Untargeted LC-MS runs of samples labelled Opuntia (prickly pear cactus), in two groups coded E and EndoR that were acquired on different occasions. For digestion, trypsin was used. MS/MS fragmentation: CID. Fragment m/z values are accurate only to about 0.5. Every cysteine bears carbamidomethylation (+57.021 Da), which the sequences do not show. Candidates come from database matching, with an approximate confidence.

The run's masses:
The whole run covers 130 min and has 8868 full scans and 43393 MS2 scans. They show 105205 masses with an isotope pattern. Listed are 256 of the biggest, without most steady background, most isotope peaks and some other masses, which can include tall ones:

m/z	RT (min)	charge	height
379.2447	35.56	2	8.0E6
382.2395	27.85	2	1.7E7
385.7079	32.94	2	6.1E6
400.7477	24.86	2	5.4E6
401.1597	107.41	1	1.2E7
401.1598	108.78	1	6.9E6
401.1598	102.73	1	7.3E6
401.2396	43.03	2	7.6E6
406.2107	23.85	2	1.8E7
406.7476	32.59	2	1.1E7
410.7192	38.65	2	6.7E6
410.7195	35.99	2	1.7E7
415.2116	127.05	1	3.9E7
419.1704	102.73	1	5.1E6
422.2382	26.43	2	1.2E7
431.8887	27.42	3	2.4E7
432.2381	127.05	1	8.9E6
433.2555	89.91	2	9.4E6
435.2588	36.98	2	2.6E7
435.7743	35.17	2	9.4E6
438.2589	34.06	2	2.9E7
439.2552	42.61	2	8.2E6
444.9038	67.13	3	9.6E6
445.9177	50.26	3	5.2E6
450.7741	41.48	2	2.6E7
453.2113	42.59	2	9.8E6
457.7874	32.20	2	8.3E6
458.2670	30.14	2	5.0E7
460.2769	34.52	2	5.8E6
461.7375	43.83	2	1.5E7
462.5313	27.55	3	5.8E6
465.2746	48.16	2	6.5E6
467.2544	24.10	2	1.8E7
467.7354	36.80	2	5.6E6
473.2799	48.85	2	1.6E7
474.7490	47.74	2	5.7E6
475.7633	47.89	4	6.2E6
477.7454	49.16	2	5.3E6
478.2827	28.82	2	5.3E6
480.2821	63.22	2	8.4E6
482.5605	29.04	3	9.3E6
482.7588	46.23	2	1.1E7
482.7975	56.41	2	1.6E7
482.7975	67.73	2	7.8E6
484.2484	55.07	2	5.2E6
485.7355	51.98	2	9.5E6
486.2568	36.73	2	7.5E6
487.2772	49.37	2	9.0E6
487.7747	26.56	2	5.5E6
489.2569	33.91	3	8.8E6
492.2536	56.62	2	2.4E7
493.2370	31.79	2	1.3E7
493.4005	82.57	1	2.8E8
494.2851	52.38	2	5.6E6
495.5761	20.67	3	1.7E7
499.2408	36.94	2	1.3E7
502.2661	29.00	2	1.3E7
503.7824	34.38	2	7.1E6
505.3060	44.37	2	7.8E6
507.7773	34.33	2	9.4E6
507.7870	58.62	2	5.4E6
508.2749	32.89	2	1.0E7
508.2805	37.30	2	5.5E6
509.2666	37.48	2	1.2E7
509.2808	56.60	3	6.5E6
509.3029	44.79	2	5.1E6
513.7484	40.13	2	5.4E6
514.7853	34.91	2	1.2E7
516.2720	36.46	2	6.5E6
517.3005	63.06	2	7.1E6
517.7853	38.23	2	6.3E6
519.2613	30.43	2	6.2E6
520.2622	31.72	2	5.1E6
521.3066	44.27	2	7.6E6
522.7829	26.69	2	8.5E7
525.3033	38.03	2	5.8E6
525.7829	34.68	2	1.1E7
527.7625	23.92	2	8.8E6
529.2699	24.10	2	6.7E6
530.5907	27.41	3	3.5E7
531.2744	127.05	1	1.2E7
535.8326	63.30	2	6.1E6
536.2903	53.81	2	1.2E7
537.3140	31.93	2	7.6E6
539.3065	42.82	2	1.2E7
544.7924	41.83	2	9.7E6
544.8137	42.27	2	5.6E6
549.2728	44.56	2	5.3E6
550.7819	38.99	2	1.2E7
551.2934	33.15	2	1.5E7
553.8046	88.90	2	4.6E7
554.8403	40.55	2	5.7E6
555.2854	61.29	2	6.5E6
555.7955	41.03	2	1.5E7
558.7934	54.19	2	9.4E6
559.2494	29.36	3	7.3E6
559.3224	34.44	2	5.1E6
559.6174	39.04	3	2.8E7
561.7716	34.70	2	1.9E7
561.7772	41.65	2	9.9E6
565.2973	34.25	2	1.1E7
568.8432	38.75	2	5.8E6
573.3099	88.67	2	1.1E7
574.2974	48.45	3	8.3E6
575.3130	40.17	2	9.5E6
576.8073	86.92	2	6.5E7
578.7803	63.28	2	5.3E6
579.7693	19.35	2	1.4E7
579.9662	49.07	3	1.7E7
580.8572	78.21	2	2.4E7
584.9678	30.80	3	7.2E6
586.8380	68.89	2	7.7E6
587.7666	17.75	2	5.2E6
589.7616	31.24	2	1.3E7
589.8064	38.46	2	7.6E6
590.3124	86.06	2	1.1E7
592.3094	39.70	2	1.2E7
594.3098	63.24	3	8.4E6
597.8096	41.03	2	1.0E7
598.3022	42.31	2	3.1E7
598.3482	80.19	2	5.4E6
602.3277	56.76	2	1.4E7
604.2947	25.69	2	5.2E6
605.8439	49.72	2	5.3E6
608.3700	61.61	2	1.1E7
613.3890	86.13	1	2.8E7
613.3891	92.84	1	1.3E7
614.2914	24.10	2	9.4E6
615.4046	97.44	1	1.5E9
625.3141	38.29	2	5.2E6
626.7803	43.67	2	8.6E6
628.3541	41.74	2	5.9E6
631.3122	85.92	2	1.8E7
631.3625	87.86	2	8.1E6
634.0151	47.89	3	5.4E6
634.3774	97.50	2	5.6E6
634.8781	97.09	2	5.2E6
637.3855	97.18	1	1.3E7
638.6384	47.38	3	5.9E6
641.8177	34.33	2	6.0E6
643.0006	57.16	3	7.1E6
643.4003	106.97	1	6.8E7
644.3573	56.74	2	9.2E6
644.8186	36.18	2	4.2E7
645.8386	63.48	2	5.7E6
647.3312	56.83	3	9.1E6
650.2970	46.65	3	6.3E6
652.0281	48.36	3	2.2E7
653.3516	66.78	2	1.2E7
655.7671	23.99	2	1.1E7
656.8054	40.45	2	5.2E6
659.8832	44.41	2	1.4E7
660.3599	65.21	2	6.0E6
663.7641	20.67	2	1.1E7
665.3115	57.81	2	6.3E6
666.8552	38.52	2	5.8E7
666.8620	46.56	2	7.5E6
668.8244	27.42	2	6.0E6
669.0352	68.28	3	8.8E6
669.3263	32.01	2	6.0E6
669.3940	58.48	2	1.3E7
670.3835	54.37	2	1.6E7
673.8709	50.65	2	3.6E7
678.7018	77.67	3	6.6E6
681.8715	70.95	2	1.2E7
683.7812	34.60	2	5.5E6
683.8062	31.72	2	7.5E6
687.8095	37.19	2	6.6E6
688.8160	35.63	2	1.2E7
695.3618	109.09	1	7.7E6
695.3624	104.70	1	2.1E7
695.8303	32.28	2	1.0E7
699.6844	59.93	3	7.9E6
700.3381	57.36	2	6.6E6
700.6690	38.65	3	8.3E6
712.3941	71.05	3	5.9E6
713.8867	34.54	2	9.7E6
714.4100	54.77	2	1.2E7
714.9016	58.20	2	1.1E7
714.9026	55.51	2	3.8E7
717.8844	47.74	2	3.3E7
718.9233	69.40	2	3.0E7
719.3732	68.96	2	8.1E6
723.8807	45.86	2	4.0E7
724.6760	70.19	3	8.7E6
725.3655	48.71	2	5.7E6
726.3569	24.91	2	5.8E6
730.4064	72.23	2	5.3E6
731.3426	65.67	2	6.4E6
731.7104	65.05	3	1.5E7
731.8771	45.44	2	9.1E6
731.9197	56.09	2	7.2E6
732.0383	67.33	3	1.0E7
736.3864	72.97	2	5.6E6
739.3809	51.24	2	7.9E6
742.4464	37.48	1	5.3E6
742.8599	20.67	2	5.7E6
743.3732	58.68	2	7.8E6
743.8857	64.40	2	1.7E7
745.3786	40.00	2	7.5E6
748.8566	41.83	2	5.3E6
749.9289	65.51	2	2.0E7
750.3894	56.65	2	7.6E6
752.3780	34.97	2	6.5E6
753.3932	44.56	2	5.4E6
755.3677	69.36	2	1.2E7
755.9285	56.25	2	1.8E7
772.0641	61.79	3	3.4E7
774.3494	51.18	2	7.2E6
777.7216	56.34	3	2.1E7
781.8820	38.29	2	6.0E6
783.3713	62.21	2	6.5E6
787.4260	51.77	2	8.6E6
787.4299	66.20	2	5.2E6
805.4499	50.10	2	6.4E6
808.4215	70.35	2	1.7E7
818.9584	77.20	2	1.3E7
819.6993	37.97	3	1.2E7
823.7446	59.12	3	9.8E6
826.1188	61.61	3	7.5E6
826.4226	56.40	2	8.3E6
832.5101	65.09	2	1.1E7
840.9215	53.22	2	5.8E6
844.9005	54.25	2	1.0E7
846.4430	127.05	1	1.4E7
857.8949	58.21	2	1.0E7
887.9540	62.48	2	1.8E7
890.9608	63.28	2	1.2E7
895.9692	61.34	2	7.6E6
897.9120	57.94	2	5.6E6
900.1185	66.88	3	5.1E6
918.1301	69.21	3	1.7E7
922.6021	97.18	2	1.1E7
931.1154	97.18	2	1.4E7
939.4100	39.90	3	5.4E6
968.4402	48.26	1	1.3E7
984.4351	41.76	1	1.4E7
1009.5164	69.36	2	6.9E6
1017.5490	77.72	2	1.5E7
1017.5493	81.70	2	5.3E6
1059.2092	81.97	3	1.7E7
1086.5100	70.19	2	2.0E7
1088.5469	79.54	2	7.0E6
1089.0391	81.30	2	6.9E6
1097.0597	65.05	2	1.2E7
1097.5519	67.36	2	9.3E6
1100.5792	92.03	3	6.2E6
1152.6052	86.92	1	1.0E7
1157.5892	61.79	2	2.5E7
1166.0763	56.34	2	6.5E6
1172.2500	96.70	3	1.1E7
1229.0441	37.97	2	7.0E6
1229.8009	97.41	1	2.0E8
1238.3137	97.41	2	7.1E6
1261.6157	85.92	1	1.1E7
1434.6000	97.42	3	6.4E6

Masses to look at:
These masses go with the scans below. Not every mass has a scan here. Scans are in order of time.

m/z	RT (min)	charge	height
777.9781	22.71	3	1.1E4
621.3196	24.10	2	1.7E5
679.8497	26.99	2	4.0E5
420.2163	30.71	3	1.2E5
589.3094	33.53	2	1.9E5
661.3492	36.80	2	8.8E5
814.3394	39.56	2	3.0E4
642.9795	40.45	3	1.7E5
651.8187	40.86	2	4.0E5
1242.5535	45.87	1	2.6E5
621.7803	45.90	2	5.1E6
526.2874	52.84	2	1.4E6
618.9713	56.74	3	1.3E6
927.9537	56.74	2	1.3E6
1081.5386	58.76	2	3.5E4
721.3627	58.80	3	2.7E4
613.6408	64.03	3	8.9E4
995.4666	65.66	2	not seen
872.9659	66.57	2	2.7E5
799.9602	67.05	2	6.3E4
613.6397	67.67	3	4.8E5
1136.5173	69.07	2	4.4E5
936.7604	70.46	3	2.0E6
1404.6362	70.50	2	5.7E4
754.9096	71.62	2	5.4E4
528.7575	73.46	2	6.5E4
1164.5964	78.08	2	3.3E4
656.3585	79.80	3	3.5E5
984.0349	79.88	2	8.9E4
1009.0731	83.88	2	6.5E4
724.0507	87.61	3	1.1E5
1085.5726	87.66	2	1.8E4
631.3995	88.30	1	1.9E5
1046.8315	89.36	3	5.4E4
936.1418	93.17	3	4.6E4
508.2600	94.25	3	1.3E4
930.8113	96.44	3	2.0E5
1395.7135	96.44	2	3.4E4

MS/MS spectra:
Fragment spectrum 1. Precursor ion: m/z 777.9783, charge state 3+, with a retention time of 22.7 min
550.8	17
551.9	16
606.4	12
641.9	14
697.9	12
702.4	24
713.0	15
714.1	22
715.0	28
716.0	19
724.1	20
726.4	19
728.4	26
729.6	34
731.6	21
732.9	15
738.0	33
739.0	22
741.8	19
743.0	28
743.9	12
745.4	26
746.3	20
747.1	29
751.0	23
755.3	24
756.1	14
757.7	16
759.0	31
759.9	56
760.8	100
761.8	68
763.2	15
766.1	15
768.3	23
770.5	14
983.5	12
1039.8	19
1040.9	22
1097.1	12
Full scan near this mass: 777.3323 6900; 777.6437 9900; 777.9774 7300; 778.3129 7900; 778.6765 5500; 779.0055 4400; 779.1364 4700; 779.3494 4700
Assigned peaks:
mz,ion
606.4,b10²⁺
983.5,y16²⁺
Best hit: HDLENEDDNEEEDEDEAKR isolated at M+1 (moderate)

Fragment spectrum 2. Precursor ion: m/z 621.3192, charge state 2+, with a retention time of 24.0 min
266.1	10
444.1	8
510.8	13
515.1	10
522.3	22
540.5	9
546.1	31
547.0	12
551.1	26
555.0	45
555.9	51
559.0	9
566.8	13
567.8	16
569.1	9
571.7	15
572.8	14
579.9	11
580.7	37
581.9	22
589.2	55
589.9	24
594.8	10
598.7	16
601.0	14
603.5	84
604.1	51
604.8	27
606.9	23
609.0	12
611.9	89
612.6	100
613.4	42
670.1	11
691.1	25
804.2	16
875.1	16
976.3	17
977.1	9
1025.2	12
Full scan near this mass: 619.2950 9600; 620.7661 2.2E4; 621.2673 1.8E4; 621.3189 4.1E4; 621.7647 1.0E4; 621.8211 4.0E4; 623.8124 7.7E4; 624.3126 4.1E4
Assigned peaks:
mz,ion
611.9,parent-H2O²⁺
555.0,b11²⁺
551.1,y5
691.1,b7
976.3,y10
875.1,y9
804.2,b8
266.1,b2
977.1,y10 13C
Best hit: KHTGPGILSM(ox)AN (very low); else KHTGPGLLSM(ox)AN (very low)
These differ only by I and L, which have the same mass.

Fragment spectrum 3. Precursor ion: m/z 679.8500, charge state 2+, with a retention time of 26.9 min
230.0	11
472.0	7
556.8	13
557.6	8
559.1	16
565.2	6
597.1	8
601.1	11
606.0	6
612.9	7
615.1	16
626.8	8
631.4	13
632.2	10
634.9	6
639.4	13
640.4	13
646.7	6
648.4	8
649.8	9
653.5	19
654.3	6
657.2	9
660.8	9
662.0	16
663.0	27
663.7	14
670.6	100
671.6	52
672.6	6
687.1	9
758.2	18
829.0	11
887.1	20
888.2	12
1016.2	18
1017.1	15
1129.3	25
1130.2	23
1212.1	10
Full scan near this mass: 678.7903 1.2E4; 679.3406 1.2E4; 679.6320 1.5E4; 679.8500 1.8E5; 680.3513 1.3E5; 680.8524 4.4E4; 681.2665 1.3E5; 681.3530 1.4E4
Assigned peaks:
mz,ion
670.6,parent-H2O²⁺
1129.3,y10
887.1,y8
1016.2,y9
758.2,y7
559.1,y5
888.2,y8 13C
230.0,b2
601.1,b5
687.1,y6
472.0,b4
565.2,y10²⁺
654.3,b6-H2O
Best hit: TQLEEAQNNAIK (very high)

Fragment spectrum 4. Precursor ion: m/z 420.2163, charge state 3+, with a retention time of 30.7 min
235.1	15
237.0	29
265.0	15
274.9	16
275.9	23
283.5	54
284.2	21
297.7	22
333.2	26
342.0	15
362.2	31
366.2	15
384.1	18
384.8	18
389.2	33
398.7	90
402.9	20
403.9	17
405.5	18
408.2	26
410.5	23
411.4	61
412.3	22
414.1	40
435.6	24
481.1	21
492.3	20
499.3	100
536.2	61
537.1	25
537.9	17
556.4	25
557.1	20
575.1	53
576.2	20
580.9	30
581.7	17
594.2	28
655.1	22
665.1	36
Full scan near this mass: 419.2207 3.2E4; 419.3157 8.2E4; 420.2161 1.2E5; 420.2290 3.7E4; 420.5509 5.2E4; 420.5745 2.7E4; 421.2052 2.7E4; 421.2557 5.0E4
Assigned peaks:
mz,ion
536.2,y4
414.1,parent-H2O³⁺
665.1,y5
389.2,y3
362.2,b6²⁺
594.2,b5
333.2,y5²⁺
537.1,y4 13C
435.6,b7²⁺
275.9,y2
297.7,b5²⁺
481.1,b4
492.3,b8²⁺
Best hit: LHETLEM(ox)LEK (very high)

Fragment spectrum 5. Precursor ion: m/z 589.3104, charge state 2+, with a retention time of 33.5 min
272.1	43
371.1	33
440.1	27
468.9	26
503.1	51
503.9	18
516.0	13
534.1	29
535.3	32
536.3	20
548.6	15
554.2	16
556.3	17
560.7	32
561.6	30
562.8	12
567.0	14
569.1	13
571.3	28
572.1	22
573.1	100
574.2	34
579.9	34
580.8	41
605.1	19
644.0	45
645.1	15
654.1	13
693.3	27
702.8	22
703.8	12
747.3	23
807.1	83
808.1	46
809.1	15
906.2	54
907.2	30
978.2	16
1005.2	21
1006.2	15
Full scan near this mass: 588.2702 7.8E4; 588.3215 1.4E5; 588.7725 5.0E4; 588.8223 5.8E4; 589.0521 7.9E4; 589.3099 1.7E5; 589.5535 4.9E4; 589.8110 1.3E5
Assigned peaks:
mz,ion
573.1,y5
807.1,y7
906.2,y8
503.1,y9²⁺
808.1,y7 13C
644.0,y6
272.1,b3
579.9,parent-H2O²⁺
574.2,y5 13C
371.1,b4
907.2,y8 13C
534.1,b5
1005.2,y9
605.1,b6
645.1,y6 13C
1006.2,y9 13C
516.0,b5-H2O
Best hit: TAVVYAPVDDK (very high)

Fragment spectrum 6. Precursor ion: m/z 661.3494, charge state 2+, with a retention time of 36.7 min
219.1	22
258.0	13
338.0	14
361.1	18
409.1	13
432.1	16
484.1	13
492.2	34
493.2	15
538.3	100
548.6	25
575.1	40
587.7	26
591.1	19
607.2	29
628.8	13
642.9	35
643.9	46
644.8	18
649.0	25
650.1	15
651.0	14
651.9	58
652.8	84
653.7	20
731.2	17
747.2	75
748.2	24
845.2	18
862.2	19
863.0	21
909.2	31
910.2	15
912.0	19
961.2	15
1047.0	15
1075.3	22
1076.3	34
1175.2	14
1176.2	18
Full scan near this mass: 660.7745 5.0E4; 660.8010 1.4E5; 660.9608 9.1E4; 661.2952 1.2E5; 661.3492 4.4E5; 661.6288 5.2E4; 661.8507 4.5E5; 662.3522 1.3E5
Assigned peaks:
mz,ion
538.3,y9²⁺
747.2,y6
651.9,parent-H2O²⁺
575.1,b5
587.7,y10²⁺
748.2,y6 13C
1075.3,y9
219.1,a2
862.2,y7
591.1,y5
361.1,b3
845.2,y7-NH3
731.2,b6
432.1,a4
961.2,y8
1175.2,b10
258.0,y2-H2O
Best hit: FVNVDRPFAEK (very high)

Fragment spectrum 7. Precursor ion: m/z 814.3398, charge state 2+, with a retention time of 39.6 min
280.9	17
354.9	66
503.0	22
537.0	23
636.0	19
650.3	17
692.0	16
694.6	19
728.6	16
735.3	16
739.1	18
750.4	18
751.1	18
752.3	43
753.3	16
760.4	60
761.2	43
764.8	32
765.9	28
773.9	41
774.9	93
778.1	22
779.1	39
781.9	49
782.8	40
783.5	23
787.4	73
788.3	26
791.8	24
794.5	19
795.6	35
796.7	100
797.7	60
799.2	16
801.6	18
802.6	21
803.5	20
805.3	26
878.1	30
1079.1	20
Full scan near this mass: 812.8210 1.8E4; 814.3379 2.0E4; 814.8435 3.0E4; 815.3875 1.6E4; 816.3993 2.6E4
Assigned peaks:
mz,ion
764.8,y6
878.1,y7
805.3,parent-H2O²⁺
537.0,y4
636.0,y5
Best hit: CGNM(ox)ASILEVDDCK (high)

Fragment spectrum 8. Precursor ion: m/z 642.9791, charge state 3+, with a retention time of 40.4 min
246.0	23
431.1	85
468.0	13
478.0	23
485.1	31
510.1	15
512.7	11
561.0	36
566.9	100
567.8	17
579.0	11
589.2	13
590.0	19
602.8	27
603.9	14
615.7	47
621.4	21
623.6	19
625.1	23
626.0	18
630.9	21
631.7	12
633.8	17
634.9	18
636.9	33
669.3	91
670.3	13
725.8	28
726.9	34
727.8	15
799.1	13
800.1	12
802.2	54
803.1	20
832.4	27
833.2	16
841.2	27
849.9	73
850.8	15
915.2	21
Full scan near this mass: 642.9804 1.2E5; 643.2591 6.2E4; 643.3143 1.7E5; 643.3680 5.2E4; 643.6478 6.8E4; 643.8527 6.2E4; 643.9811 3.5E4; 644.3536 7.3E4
Assigned peaks:
mz,ion
566.9,y16³⁺
669.3,y13²⁺
849.9,y16²⁺
636.9,parent-H2O³⁺
725.8,y14²⁺
832.4,b16-H2O²⁺
246.0,y2
468.0,b9²⁺
Best hit: VETM(ox)LGDTAIAVHPDDAR (high)

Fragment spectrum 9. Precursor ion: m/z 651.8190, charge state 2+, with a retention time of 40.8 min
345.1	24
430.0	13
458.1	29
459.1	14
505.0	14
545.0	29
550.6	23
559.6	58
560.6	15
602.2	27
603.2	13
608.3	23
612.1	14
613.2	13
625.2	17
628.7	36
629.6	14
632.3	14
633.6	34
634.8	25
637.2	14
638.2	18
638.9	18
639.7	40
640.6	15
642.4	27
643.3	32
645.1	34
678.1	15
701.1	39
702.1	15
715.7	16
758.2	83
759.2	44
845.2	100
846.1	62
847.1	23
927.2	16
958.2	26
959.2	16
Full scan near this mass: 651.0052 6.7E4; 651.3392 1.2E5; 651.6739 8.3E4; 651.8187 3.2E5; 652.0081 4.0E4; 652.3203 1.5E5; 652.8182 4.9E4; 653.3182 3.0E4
Assigned peaks:
mz,ion
845.2,y8
758.2,y7
846.1,y8 13C
559.6,y10²⁺
759.2,y7 13C
701.1,y6
545.0,b5
458.1,b4
602.2,b6
958.2,b9 or y9
345.1,y3 or b3
608.3,y11²⁺
702.1,y6 13C
505.0,y4
430.0,a4
603.2,b6 13C
Best hit: SPCLSGPVCGLR (very high)

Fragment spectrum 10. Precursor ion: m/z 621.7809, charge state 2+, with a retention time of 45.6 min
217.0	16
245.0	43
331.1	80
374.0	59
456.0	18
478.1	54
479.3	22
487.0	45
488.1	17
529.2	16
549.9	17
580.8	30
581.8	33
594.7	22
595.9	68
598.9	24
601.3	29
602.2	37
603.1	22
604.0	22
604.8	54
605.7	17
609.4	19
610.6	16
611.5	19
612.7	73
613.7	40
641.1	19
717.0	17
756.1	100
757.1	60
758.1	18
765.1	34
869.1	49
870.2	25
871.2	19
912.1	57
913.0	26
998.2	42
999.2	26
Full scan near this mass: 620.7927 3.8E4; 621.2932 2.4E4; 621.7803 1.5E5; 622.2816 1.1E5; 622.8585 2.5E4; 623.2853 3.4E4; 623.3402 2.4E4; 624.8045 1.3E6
Assigned peaks:
mz,ion
756.1,y6
331.1,y3
612.7,parent-H2O²⁺
757.1,y6 13C
374.0,b3
912.1,b7
478.1,y4
869.1,y7
487.0,b4
245.0,b2
998.2,y8
602.2,b5
765.1,b6
913.0,b7 13C
999.2,y8 13C
870.2,y7 13C
479.3,y4 13C
641.1,y5
488.1,b4 13C
217.0,a2 or y2-NH3
Best hit: DEEIDYFPSK (very high)

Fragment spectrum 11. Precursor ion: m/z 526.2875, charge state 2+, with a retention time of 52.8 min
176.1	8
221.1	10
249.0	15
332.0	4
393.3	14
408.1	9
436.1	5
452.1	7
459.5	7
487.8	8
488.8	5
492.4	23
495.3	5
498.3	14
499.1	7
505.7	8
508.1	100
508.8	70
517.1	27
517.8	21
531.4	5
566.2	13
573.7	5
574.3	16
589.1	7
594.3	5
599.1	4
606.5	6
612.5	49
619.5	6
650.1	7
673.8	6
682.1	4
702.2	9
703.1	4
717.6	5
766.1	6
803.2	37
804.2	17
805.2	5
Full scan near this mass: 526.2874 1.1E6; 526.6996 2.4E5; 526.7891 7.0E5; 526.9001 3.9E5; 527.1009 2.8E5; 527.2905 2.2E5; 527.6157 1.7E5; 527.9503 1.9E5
Assigned peaks: no ion series assigned
Best hit: no confident match

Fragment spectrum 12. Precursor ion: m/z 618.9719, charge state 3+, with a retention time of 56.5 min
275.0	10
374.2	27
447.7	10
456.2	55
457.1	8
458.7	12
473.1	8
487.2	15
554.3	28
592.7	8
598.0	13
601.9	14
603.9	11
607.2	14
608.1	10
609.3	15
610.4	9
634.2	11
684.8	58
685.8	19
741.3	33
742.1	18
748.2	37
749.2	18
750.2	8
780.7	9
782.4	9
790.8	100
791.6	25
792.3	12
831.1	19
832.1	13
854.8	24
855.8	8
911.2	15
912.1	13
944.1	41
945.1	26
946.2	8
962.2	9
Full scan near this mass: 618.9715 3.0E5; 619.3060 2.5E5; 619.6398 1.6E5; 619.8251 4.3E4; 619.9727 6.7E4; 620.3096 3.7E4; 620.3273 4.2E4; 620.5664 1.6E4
Assigned peaks:
mz,ion
790.8,b13²⁺
684.8,b11²⁺
456.2,y7²⁺
944.1,b8
748.2,y6
741.3,b12²⁺
554.3,b9²⁺
945.1,b8 13C
854.8,b14²⁺
831.1,b7
749.2,y6 13C
487.2,y4
911.2,y7
832.1,b7 13C
634.2,y5
275.0,y2
Best hit: TPLM(ox)QEDIYNM(ox)LVQK (very high)

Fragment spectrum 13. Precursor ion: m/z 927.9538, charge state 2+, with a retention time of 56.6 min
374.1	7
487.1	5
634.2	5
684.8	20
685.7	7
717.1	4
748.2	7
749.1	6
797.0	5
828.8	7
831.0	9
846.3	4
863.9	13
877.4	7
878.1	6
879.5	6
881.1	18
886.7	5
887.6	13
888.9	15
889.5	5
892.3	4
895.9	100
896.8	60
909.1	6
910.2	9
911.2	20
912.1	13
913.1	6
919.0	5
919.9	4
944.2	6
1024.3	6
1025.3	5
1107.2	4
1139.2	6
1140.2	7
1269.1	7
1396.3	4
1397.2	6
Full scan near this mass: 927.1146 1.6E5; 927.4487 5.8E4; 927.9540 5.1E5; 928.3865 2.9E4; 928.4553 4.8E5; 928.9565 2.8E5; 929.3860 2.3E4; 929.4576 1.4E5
Same neutral mass as scan 12, at another charge and at about the same time. The peaks in common include that scan's b7, b8, y4, y5, y6 and y7.
Assigned peaks:
mz,ion
911.2,y7
912.1,y7 13C
831.0,b7
828.8,y13²⁺
374.1,y3
877.4,y14²⁺
748.2,y6
1139.2,y9
944.2,b8
1024.3,y8
487.1,y4
634.2,y5
1396.3,y11
1107.2,b9
Best hit: TPLM(ox)QEDIYNM(ox)LVQK (very high)

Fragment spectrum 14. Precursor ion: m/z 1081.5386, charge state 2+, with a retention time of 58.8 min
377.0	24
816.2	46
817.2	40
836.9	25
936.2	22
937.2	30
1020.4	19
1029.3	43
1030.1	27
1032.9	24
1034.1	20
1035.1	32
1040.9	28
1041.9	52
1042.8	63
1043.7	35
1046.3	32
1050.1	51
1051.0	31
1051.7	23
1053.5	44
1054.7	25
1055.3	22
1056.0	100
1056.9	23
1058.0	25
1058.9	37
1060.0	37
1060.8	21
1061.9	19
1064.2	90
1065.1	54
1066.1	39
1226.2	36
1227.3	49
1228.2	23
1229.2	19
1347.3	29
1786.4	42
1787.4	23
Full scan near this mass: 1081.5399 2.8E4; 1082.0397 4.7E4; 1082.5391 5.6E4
Assigned peaks:
mz,ion
1058.9,y9
836.9,b15²⁺
377.0,y3
Best hit: YLQETSDVPAELPTKLPNM(ox) (high)

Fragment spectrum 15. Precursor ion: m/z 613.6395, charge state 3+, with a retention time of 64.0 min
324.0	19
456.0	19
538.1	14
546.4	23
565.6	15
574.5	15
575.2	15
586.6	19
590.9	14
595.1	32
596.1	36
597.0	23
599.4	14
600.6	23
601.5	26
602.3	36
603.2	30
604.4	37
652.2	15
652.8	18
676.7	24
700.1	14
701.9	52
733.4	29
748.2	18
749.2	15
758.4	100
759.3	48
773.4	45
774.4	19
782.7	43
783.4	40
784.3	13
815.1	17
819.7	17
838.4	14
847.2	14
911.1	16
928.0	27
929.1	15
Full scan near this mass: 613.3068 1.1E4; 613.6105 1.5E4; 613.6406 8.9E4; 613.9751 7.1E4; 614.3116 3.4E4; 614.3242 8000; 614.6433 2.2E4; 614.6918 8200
Compared with scan 12, the neutral mass is about 16.00 Da lighter. Shifted by that mass, divided by the ion's charge: that scan's b9²⁺ to 546.4, b11²⁺ to 676.7, b12²⁺ to 733.4, b13²⁺ to 782.7, b14²⁺ to 847.2.
Assigned peaks:
mz,ion
782.7,b13²⁺
733.4,b12²⁺
676.7,b11²⁺
546.4,b9²⁺
700.1,b6
847.2,b14²⁺
Best hit: TPLMQEDIYNM(ox)LVQK (high)

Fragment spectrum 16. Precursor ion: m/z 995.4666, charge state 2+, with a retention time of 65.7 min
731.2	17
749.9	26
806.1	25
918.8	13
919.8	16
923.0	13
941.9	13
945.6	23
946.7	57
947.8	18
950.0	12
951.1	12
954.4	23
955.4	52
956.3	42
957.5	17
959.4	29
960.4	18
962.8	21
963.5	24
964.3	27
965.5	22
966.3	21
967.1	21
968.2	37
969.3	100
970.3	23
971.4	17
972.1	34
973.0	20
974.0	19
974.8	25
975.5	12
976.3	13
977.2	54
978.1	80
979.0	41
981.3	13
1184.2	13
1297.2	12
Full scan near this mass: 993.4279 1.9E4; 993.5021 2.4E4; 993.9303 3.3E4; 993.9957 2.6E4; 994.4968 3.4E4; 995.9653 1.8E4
Assigned peaks:
mz,ion
969.3,y8
970.3,y8 13C
Best hit: YTEWLNDVYSSEISQR (low)

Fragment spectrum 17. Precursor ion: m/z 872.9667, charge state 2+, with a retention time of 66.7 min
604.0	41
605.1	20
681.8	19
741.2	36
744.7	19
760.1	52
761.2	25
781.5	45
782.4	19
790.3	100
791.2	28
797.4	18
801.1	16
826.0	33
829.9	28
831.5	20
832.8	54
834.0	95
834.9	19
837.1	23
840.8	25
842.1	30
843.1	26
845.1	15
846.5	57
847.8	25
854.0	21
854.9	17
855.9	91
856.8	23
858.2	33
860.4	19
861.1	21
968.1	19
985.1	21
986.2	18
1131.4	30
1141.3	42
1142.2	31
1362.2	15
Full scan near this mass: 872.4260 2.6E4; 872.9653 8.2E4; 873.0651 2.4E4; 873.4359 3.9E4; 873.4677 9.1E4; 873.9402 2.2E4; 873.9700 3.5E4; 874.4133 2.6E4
Assigned peaks:
mz,ion
790.3,b15²⁺
760.1,y6
1141.3,b11
604.0,y5
1142.2,b11 13C
1131.4,y10
761.2,y6 13C
985.1,b10
605.1,y5 13C
Best hit: GTVNLEGTNVRPLEVF (very low)

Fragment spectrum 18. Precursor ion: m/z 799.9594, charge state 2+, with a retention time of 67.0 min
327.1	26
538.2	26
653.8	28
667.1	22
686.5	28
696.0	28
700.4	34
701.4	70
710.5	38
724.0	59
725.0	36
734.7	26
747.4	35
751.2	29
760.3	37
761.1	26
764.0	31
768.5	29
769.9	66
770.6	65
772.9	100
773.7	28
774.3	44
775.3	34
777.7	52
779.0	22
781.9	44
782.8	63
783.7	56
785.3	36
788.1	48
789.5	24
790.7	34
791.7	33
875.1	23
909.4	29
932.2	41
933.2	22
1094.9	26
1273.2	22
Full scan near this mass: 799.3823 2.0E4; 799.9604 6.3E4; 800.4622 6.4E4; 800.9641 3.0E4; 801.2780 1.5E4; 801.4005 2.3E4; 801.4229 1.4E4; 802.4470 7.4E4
Assigned peaks:
mz,ion
724.0,b8
932.2,y10
725.0,b8 13C
790.7,parent-H2O²⁺
686.5,y15²⁺
327.1,b3
875.1,y9
667.1,b7
933.2,y10 13C
Best hit: NLVLGGIGGITVVDGSK (high)

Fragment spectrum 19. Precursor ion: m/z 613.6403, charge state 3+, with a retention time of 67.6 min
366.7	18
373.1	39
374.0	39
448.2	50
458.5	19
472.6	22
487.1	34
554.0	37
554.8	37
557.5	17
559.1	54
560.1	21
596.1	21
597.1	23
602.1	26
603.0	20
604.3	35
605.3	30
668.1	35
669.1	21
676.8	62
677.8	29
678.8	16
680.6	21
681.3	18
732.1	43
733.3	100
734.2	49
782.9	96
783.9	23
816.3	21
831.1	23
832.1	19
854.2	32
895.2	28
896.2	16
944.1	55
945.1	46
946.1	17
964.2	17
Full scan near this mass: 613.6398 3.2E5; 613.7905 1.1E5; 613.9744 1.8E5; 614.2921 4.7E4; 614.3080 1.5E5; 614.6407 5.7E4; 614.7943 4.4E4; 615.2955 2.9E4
The same precursor as scan 15, but 4 min later. A modification may sit on another residue here, which would move the fragments between the two sites. Shared peaks include that scan's b11²⁺, b12²⁺ and b13²⁺.
Assigned peaks:
mz,ion
733.3,b12²⁺
782.9,b13²⁺
676.8,b11²⁺
944.1,b8
448.2,y7²⁺
732.1,y6
374.0,y3
554.0,b9²⁺
487.1,y4
895.2,y7
602.1,b10-H2O²⁺
831.1,b7
472.6,b8²⁺
366.7,y6²⁺
896.2,y7 13C
Best hit: TPLM(ox)QEDIYNMLVQK (moderate)

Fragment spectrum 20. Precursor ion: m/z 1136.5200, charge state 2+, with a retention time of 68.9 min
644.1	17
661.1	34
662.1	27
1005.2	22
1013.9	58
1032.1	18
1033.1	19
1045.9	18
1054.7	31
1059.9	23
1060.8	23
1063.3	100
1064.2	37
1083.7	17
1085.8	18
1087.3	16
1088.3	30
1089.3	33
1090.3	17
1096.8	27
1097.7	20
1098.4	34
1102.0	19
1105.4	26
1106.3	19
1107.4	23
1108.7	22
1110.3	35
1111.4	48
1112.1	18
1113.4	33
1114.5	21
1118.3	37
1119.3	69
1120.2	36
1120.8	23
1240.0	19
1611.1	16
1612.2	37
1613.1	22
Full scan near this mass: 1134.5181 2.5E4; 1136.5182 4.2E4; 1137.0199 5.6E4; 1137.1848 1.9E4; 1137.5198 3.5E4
Assigned peaks:
mz,ion
661.1,b6
Best hit: VNYANVSTNNYALDEVEEVE (low)

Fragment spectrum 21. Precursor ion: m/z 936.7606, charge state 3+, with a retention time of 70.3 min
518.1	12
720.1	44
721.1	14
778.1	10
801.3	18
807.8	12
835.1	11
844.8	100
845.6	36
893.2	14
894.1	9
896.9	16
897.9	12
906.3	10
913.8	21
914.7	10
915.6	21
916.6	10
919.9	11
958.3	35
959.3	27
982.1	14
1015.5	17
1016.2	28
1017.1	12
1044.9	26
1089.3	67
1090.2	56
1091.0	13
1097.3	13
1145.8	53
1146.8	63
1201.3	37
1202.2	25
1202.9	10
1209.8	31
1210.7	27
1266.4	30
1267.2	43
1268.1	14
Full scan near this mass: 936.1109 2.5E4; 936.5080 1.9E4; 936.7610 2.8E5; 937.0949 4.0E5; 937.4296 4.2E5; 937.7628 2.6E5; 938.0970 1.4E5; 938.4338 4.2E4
Assigned peaks:
mz,ion
844.8,y21³⁺
1089.3,y18²⁺
1145.8,y19²⁺
720.1,y6
958.3,y16²⁺
1209.8,y20²⁺
1266.4,y21²⁺
1016.2,y17²⁺
1044.9,b17²⁺
913.8,b15²⁺
982.1,y8
721.1,y6 13C
893.2,b7
1097.3,y9
807.8,y13-H2O²⁺
518.1,b4
835.1,y7
778.1,b6
894.1,b7 13C
Best hit: LYIQIM(ox)DPADEDKYDFDPLDM(ox)TK (high)

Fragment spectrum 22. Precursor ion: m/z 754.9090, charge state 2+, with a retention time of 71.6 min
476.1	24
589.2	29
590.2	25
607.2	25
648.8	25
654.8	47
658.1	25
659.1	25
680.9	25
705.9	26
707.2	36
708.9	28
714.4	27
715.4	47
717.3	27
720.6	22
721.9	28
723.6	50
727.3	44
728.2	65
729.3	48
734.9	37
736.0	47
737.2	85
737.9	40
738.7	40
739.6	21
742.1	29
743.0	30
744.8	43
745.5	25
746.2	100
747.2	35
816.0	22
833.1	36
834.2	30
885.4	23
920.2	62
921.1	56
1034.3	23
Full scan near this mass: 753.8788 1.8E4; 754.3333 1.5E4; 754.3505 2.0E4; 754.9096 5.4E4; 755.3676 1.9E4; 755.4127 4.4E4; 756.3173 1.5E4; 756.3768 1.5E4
Assigned peaks:
mz,ion
746.2,y7
920.2,y9
654.8,y12²⁺
833.1,y8
747.2,y7 13C
589.2,b5
658.1,b6-H2O
745.5,parent-H2O²⁺
476.1,b4
Best hit: LSFQLSSPLGNAFK (moderate)

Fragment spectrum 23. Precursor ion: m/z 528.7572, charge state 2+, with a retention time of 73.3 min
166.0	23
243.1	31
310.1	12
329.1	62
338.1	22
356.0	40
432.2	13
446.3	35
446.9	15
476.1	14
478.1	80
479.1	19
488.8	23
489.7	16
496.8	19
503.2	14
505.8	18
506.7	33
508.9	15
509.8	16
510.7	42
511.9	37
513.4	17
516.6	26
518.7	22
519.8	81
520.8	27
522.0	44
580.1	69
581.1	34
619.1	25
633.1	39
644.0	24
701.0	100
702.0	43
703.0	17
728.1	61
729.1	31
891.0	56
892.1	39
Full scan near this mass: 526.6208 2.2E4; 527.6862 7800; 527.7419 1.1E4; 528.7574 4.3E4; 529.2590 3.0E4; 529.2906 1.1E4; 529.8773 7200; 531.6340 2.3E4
Assigned peaks:
mz,ion
701.0,y6
519.8,parent-H2O²⁺
329.1,y2
728.1,b7
702.0,y6 13C
356.0,b3
729.1,b7 13C
243.1,b2
644.0,y5
166.0,y1
338.1,b3-H2O
476.1,y3
Best hit: ELIGPAM(ox)YF (very high)

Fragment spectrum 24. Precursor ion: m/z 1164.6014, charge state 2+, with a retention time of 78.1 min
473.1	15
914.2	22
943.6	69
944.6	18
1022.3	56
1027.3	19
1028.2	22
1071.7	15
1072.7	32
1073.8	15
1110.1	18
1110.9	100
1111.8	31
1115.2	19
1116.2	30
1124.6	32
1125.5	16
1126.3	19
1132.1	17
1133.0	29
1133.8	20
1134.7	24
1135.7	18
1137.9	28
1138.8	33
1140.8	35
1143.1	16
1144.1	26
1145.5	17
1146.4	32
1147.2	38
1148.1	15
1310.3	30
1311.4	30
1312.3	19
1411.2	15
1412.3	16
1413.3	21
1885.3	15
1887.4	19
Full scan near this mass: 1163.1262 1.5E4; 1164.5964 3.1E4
Assigned peaks:
mz,ion
943.6,y18²⁺
1311.4,y13 13C
1310.3,y13
914.2,y9
1413.3,b14
1027.3,y10
1126.3,y11
1071.7,y21²⁺
473.1,y4
Best hit: LAAGEPDFDTPSVIAEAGINAIR isolated at M+1 (moderate)

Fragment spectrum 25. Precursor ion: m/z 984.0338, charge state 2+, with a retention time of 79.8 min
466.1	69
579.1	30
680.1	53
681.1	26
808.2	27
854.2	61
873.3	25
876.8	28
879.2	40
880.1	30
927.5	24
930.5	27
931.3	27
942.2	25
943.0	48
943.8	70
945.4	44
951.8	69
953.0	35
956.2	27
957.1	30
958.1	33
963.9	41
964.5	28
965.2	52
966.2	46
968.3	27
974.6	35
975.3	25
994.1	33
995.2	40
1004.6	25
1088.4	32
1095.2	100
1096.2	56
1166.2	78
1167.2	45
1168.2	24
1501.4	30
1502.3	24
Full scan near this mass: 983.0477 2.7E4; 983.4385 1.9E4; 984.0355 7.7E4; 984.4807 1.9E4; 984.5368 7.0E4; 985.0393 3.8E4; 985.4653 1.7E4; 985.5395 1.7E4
Assigned peaks:
mz,ion
1095.2,y9
1166.2,y10
466.1,y3
854.2,y16²⁺ or b9-H2O
1096.2,y9 13C
680.1,y5
1167.2,y10 13C
879.2,y7
974.6,parent-H2O²⁺
994.1,y8
1088.4,b11
579.1,y4
808.2,y6
681.1,y5 13C
927.5,y17²⁺
Best hit: LFIGLSGLATDAQTLYQR (very high)

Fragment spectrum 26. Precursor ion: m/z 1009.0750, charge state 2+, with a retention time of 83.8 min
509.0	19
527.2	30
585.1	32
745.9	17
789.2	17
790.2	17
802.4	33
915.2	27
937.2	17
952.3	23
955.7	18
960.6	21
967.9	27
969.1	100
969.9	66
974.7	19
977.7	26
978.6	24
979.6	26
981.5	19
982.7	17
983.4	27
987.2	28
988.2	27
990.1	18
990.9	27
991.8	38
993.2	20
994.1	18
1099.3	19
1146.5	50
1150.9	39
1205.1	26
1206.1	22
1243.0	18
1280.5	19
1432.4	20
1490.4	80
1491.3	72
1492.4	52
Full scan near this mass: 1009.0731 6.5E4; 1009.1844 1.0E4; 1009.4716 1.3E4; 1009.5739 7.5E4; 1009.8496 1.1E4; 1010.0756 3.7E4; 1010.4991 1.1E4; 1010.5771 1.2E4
Assigned peaks:
mz,ion
1490.4,y13
1491.3,y13 13C
802.4,y14²⁺
585.1,y5
527.2,b6
952.3,y8
1432.4,b14
1280.5,y11
509.0,b6-H2O
745.9,y13²⁺
789.2,y7
937.2,b10
Best hit: SAVGVLPLSLQYGFPIVEK (low)

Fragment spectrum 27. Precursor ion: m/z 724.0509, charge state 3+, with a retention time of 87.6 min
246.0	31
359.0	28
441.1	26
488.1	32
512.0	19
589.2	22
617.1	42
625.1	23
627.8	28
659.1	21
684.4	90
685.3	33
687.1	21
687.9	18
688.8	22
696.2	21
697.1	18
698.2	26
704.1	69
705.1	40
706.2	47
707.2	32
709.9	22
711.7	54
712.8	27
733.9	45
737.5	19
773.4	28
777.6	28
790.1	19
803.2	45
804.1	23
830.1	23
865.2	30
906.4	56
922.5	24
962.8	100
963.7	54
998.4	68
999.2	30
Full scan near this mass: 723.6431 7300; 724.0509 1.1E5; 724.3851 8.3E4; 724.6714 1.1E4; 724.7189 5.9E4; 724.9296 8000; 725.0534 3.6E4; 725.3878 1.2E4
Assigned peaks:
mz,ion
962.8,b20²⁺
684.4,b15²⁺
704.1,y6
998.4,b21²⁺
906.4,b19²⁺
803.2,y7
733.9,b16²⁺
617.1,y5
705.1,y6 13C
488.1,y4
246.0,y2
865.2,y17²⁺
359.0,y3
627.8,b14²⁺
773.4,y15²⁺
777.6,b17²⁺
441.1,b5
922.5,y18²⁺
830.1,y16²⁺
625.1,b7
804.1,y7 13C
687.1,y13²⁺ or y6-NH3
659.1,y12²⁺
696.2,b8
737.5,y14²⁺
512.0,b6
Best hit: GQAAIALATGEAAEIVSEELAR (very high)

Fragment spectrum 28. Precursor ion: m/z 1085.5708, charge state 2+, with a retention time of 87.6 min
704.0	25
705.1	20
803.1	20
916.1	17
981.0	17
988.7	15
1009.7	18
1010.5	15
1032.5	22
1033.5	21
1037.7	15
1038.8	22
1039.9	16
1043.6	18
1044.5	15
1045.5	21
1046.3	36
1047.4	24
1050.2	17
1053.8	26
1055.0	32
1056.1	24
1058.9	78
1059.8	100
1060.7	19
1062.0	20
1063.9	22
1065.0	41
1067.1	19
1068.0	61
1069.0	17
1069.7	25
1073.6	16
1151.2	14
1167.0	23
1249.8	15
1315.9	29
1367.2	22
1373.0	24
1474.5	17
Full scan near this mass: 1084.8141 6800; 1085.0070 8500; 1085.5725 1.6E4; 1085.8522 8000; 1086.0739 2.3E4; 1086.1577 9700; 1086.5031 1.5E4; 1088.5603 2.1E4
Assigned peaks:
mz,ion
704.0,y6
1045.5,y9
803.1,y7
1474.5,y14
Best hit: GQAAIALATGEAAEIVSEELAR (high)

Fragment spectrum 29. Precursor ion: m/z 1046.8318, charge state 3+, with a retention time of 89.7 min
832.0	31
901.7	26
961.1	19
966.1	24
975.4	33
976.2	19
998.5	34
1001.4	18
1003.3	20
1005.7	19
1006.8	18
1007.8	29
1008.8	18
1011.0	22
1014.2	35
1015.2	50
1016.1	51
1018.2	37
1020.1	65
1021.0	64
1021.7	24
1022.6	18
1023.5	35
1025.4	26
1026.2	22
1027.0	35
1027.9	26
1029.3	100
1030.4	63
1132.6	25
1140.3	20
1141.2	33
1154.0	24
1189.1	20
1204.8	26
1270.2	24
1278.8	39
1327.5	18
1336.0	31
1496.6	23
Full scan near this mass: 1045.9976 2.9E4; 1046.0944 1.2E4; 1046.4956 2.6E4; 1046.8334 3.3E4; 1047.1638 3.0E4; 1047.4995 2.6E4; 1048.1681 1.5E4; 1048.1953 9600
Assigned peaks:
mz,ion
1018.2,y18²⁺
975.4,b9 or b18²⁺
1154.0,b21²⁺
Best hit: EKGAEPSEFEESVAQALFDLENTNNELK (high)

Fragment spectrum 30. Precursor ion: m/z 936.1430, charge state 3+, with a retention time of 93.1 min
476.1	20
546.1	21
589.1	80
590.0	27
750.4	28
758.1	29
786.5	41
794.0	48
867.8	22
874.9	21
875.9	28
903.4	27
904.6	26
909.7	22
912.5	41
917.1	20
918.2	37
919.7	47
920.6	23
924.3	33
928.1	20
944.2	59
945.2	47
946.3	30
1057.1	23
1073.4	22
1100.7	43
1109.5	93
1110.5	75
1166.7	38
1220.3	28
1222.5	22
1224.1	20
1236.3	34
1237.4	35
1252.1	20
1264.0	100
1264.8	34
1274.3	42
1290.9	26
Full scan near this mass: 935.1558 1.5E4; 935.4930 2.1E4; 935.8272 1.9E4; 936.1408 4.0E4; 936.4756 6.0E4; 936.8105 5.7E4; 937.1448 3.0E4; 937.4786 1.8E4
Assigned peaks:
mz,ion
1109.5,y20²⁺
589.1,b6
944.2,y9
1166.7,b21²⁺
1236.3,y11
924.3,y17²⁺
750.4,b14²⁺
590.0,b6 13C
867.8,b16²⁺
1073.4,y10
546.1,y6
1252.1,b23²⁺
476.1,b5
Best hit: AFADALPSWDNVVIAYEPVW(ox)AIGTGK (very low)

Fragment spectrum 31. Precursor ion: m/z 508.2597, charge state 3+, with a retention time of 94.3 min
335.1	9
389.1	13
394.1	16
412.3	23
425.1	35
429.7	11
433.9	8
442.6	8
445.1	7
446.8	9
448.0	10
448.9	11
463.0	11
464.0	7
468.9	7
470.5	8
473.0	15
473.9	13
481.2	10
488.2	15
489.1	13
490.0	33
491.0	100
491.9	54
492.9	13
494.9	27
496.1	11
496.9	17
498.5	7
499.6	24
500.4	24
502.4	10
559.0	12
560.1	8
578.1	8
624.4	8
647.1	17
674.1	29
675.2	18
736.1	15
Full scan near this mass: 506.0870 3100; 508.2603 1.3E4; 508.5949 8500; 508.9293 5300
Assigned peaks: no ion series assigned
Best hit: unknown

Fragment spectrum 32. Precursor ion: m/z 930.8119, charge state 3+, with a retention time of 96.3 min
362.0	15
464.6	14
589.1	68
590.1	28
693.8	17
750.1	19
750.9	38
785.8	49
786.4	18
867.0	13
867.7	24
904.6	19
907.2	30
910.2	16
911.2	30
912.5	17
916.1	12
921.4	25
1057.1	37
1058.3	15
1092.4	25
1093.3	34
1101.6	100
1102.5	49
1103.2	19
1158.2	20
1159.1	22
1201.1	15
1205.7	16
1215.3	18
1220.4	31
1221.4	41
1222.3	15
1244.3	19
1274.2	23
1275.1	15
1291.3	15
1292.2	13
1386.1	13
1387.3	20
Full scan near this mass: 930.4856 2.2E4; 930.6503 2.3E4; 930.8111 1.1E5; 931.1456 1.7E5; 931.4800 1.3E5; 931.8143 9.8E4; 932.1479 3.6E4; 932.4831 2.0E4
Assigned peaks:
mz,ion
1101.6,y20²⁺
589.1,b6
785.8,b15²⁺
1057.1,y10
1220.4,y11
590.1,b6 13C
1092.4,y20-H2O²⁺
867.7,b16²⁺
1158.2,y21²⁺ or b21²⁺
750.1,b14²⁺
1215.3,b22²⁺
693.8,b13²⁺ or y13-H2O²⁺
362.0,y4
1291.3,y12
1058.3,y10 13C
464.6,y9²⁺
1292.2,y12 13C
916.1,y17²⁺
Best hit: AFADALPSWDNVVIAYEPVWAIGTGK (high)

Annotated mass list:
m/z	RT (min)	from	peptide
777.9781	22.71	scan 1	HDLENEDDNEEEDEDEAKR isolated at M+1 (uncertain)
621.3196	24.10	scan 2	KHTGPGILSM(ox)AN (only a guess)
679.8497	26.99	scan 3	TQLEEAQNNAIK
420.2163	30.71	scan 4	LHETLEM(ox)LEK
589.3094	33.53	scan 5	TAVVYAPVDDK
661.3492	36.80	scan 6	FVNVDRPFAEK
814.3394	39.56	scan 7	CGNM(ox)ASILEVDDCK
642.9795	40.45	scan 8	VETM(ox)LGDTAIAVHPDDAR
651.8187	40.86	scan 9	SPCLSGPVCGLR
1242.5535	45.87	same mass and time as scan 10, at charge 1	DEEIDYFPSK
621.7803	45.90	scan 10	DEEIDYFPSK
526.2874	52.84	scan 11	not assigned
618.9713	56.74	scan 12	TPLM(ox)QEDIYNM(ox)LVQK
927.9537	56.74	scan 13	TPLM(ox)QEDIYNM(ox)LVQK
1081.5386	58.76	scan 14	YLQETSDVPAELPTKLPNM(ox)
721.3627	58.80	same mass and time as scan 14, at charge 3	YLQETSDVPAELPTKLPNM(ox)
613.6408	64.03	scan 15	TPLMQEDIYNM(ox)LVQK
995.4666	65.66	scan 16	YTEWLNDVYSSEISQR (uncertain)
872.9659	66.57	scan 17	GTVNLEGTNVRPLEVF (only a guess)
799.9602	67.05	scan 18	NLVLGGIGGITVVDGSK
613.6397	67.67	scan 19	TPLM(ox)QEDIYNMLVQK (uncertain)
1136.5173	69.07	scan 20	VNYANVSTNNYALDEVEEVE (uncertain)
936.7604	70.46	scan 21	LYIQIM(ox)DPADEDKYDFDPLDM(ox)TK
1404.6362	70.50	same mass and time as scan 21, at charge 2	LYIQIM(ox)DPADEDKYDFDPLDM(ox)TK
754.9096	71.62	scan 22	LSFQLSSPLGNAFK (uncertain)
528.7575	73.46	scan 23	ELIGPAM(ox)YF
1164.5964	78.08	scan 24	LAAGEPDFDTPSVIAEAGINAIR isolated at M+1 (uncertain)
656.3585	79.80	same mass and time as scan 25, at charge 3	LFIGLSGLATDAQTLYQR
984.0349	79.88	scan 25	LFIGLSGLATDAQTLYQR
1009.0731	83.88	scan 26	SAVGVLPLSLQYGFPIVEK (only a guess)
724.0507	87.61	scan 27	GQAAIALATGEAAEIVSEELAR
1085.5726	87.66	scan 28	GQAAIALATGEAAEIVSEELAR
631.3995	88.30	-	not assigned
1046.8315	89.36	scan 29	EKGAEPSEFEESVAQALFDLENTNNELK
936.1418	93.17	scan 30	AFADALPSWDNVVIAYEPVW(ox)AIGTGK (only a guess)
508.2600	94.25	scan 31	not assigned
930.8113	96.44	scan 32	AFADALPSWDNVVIAYEPVWAIGTGK
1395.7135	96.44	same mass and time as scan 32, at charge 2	AFADALPSWDNVVIAYEPVWAIGTGK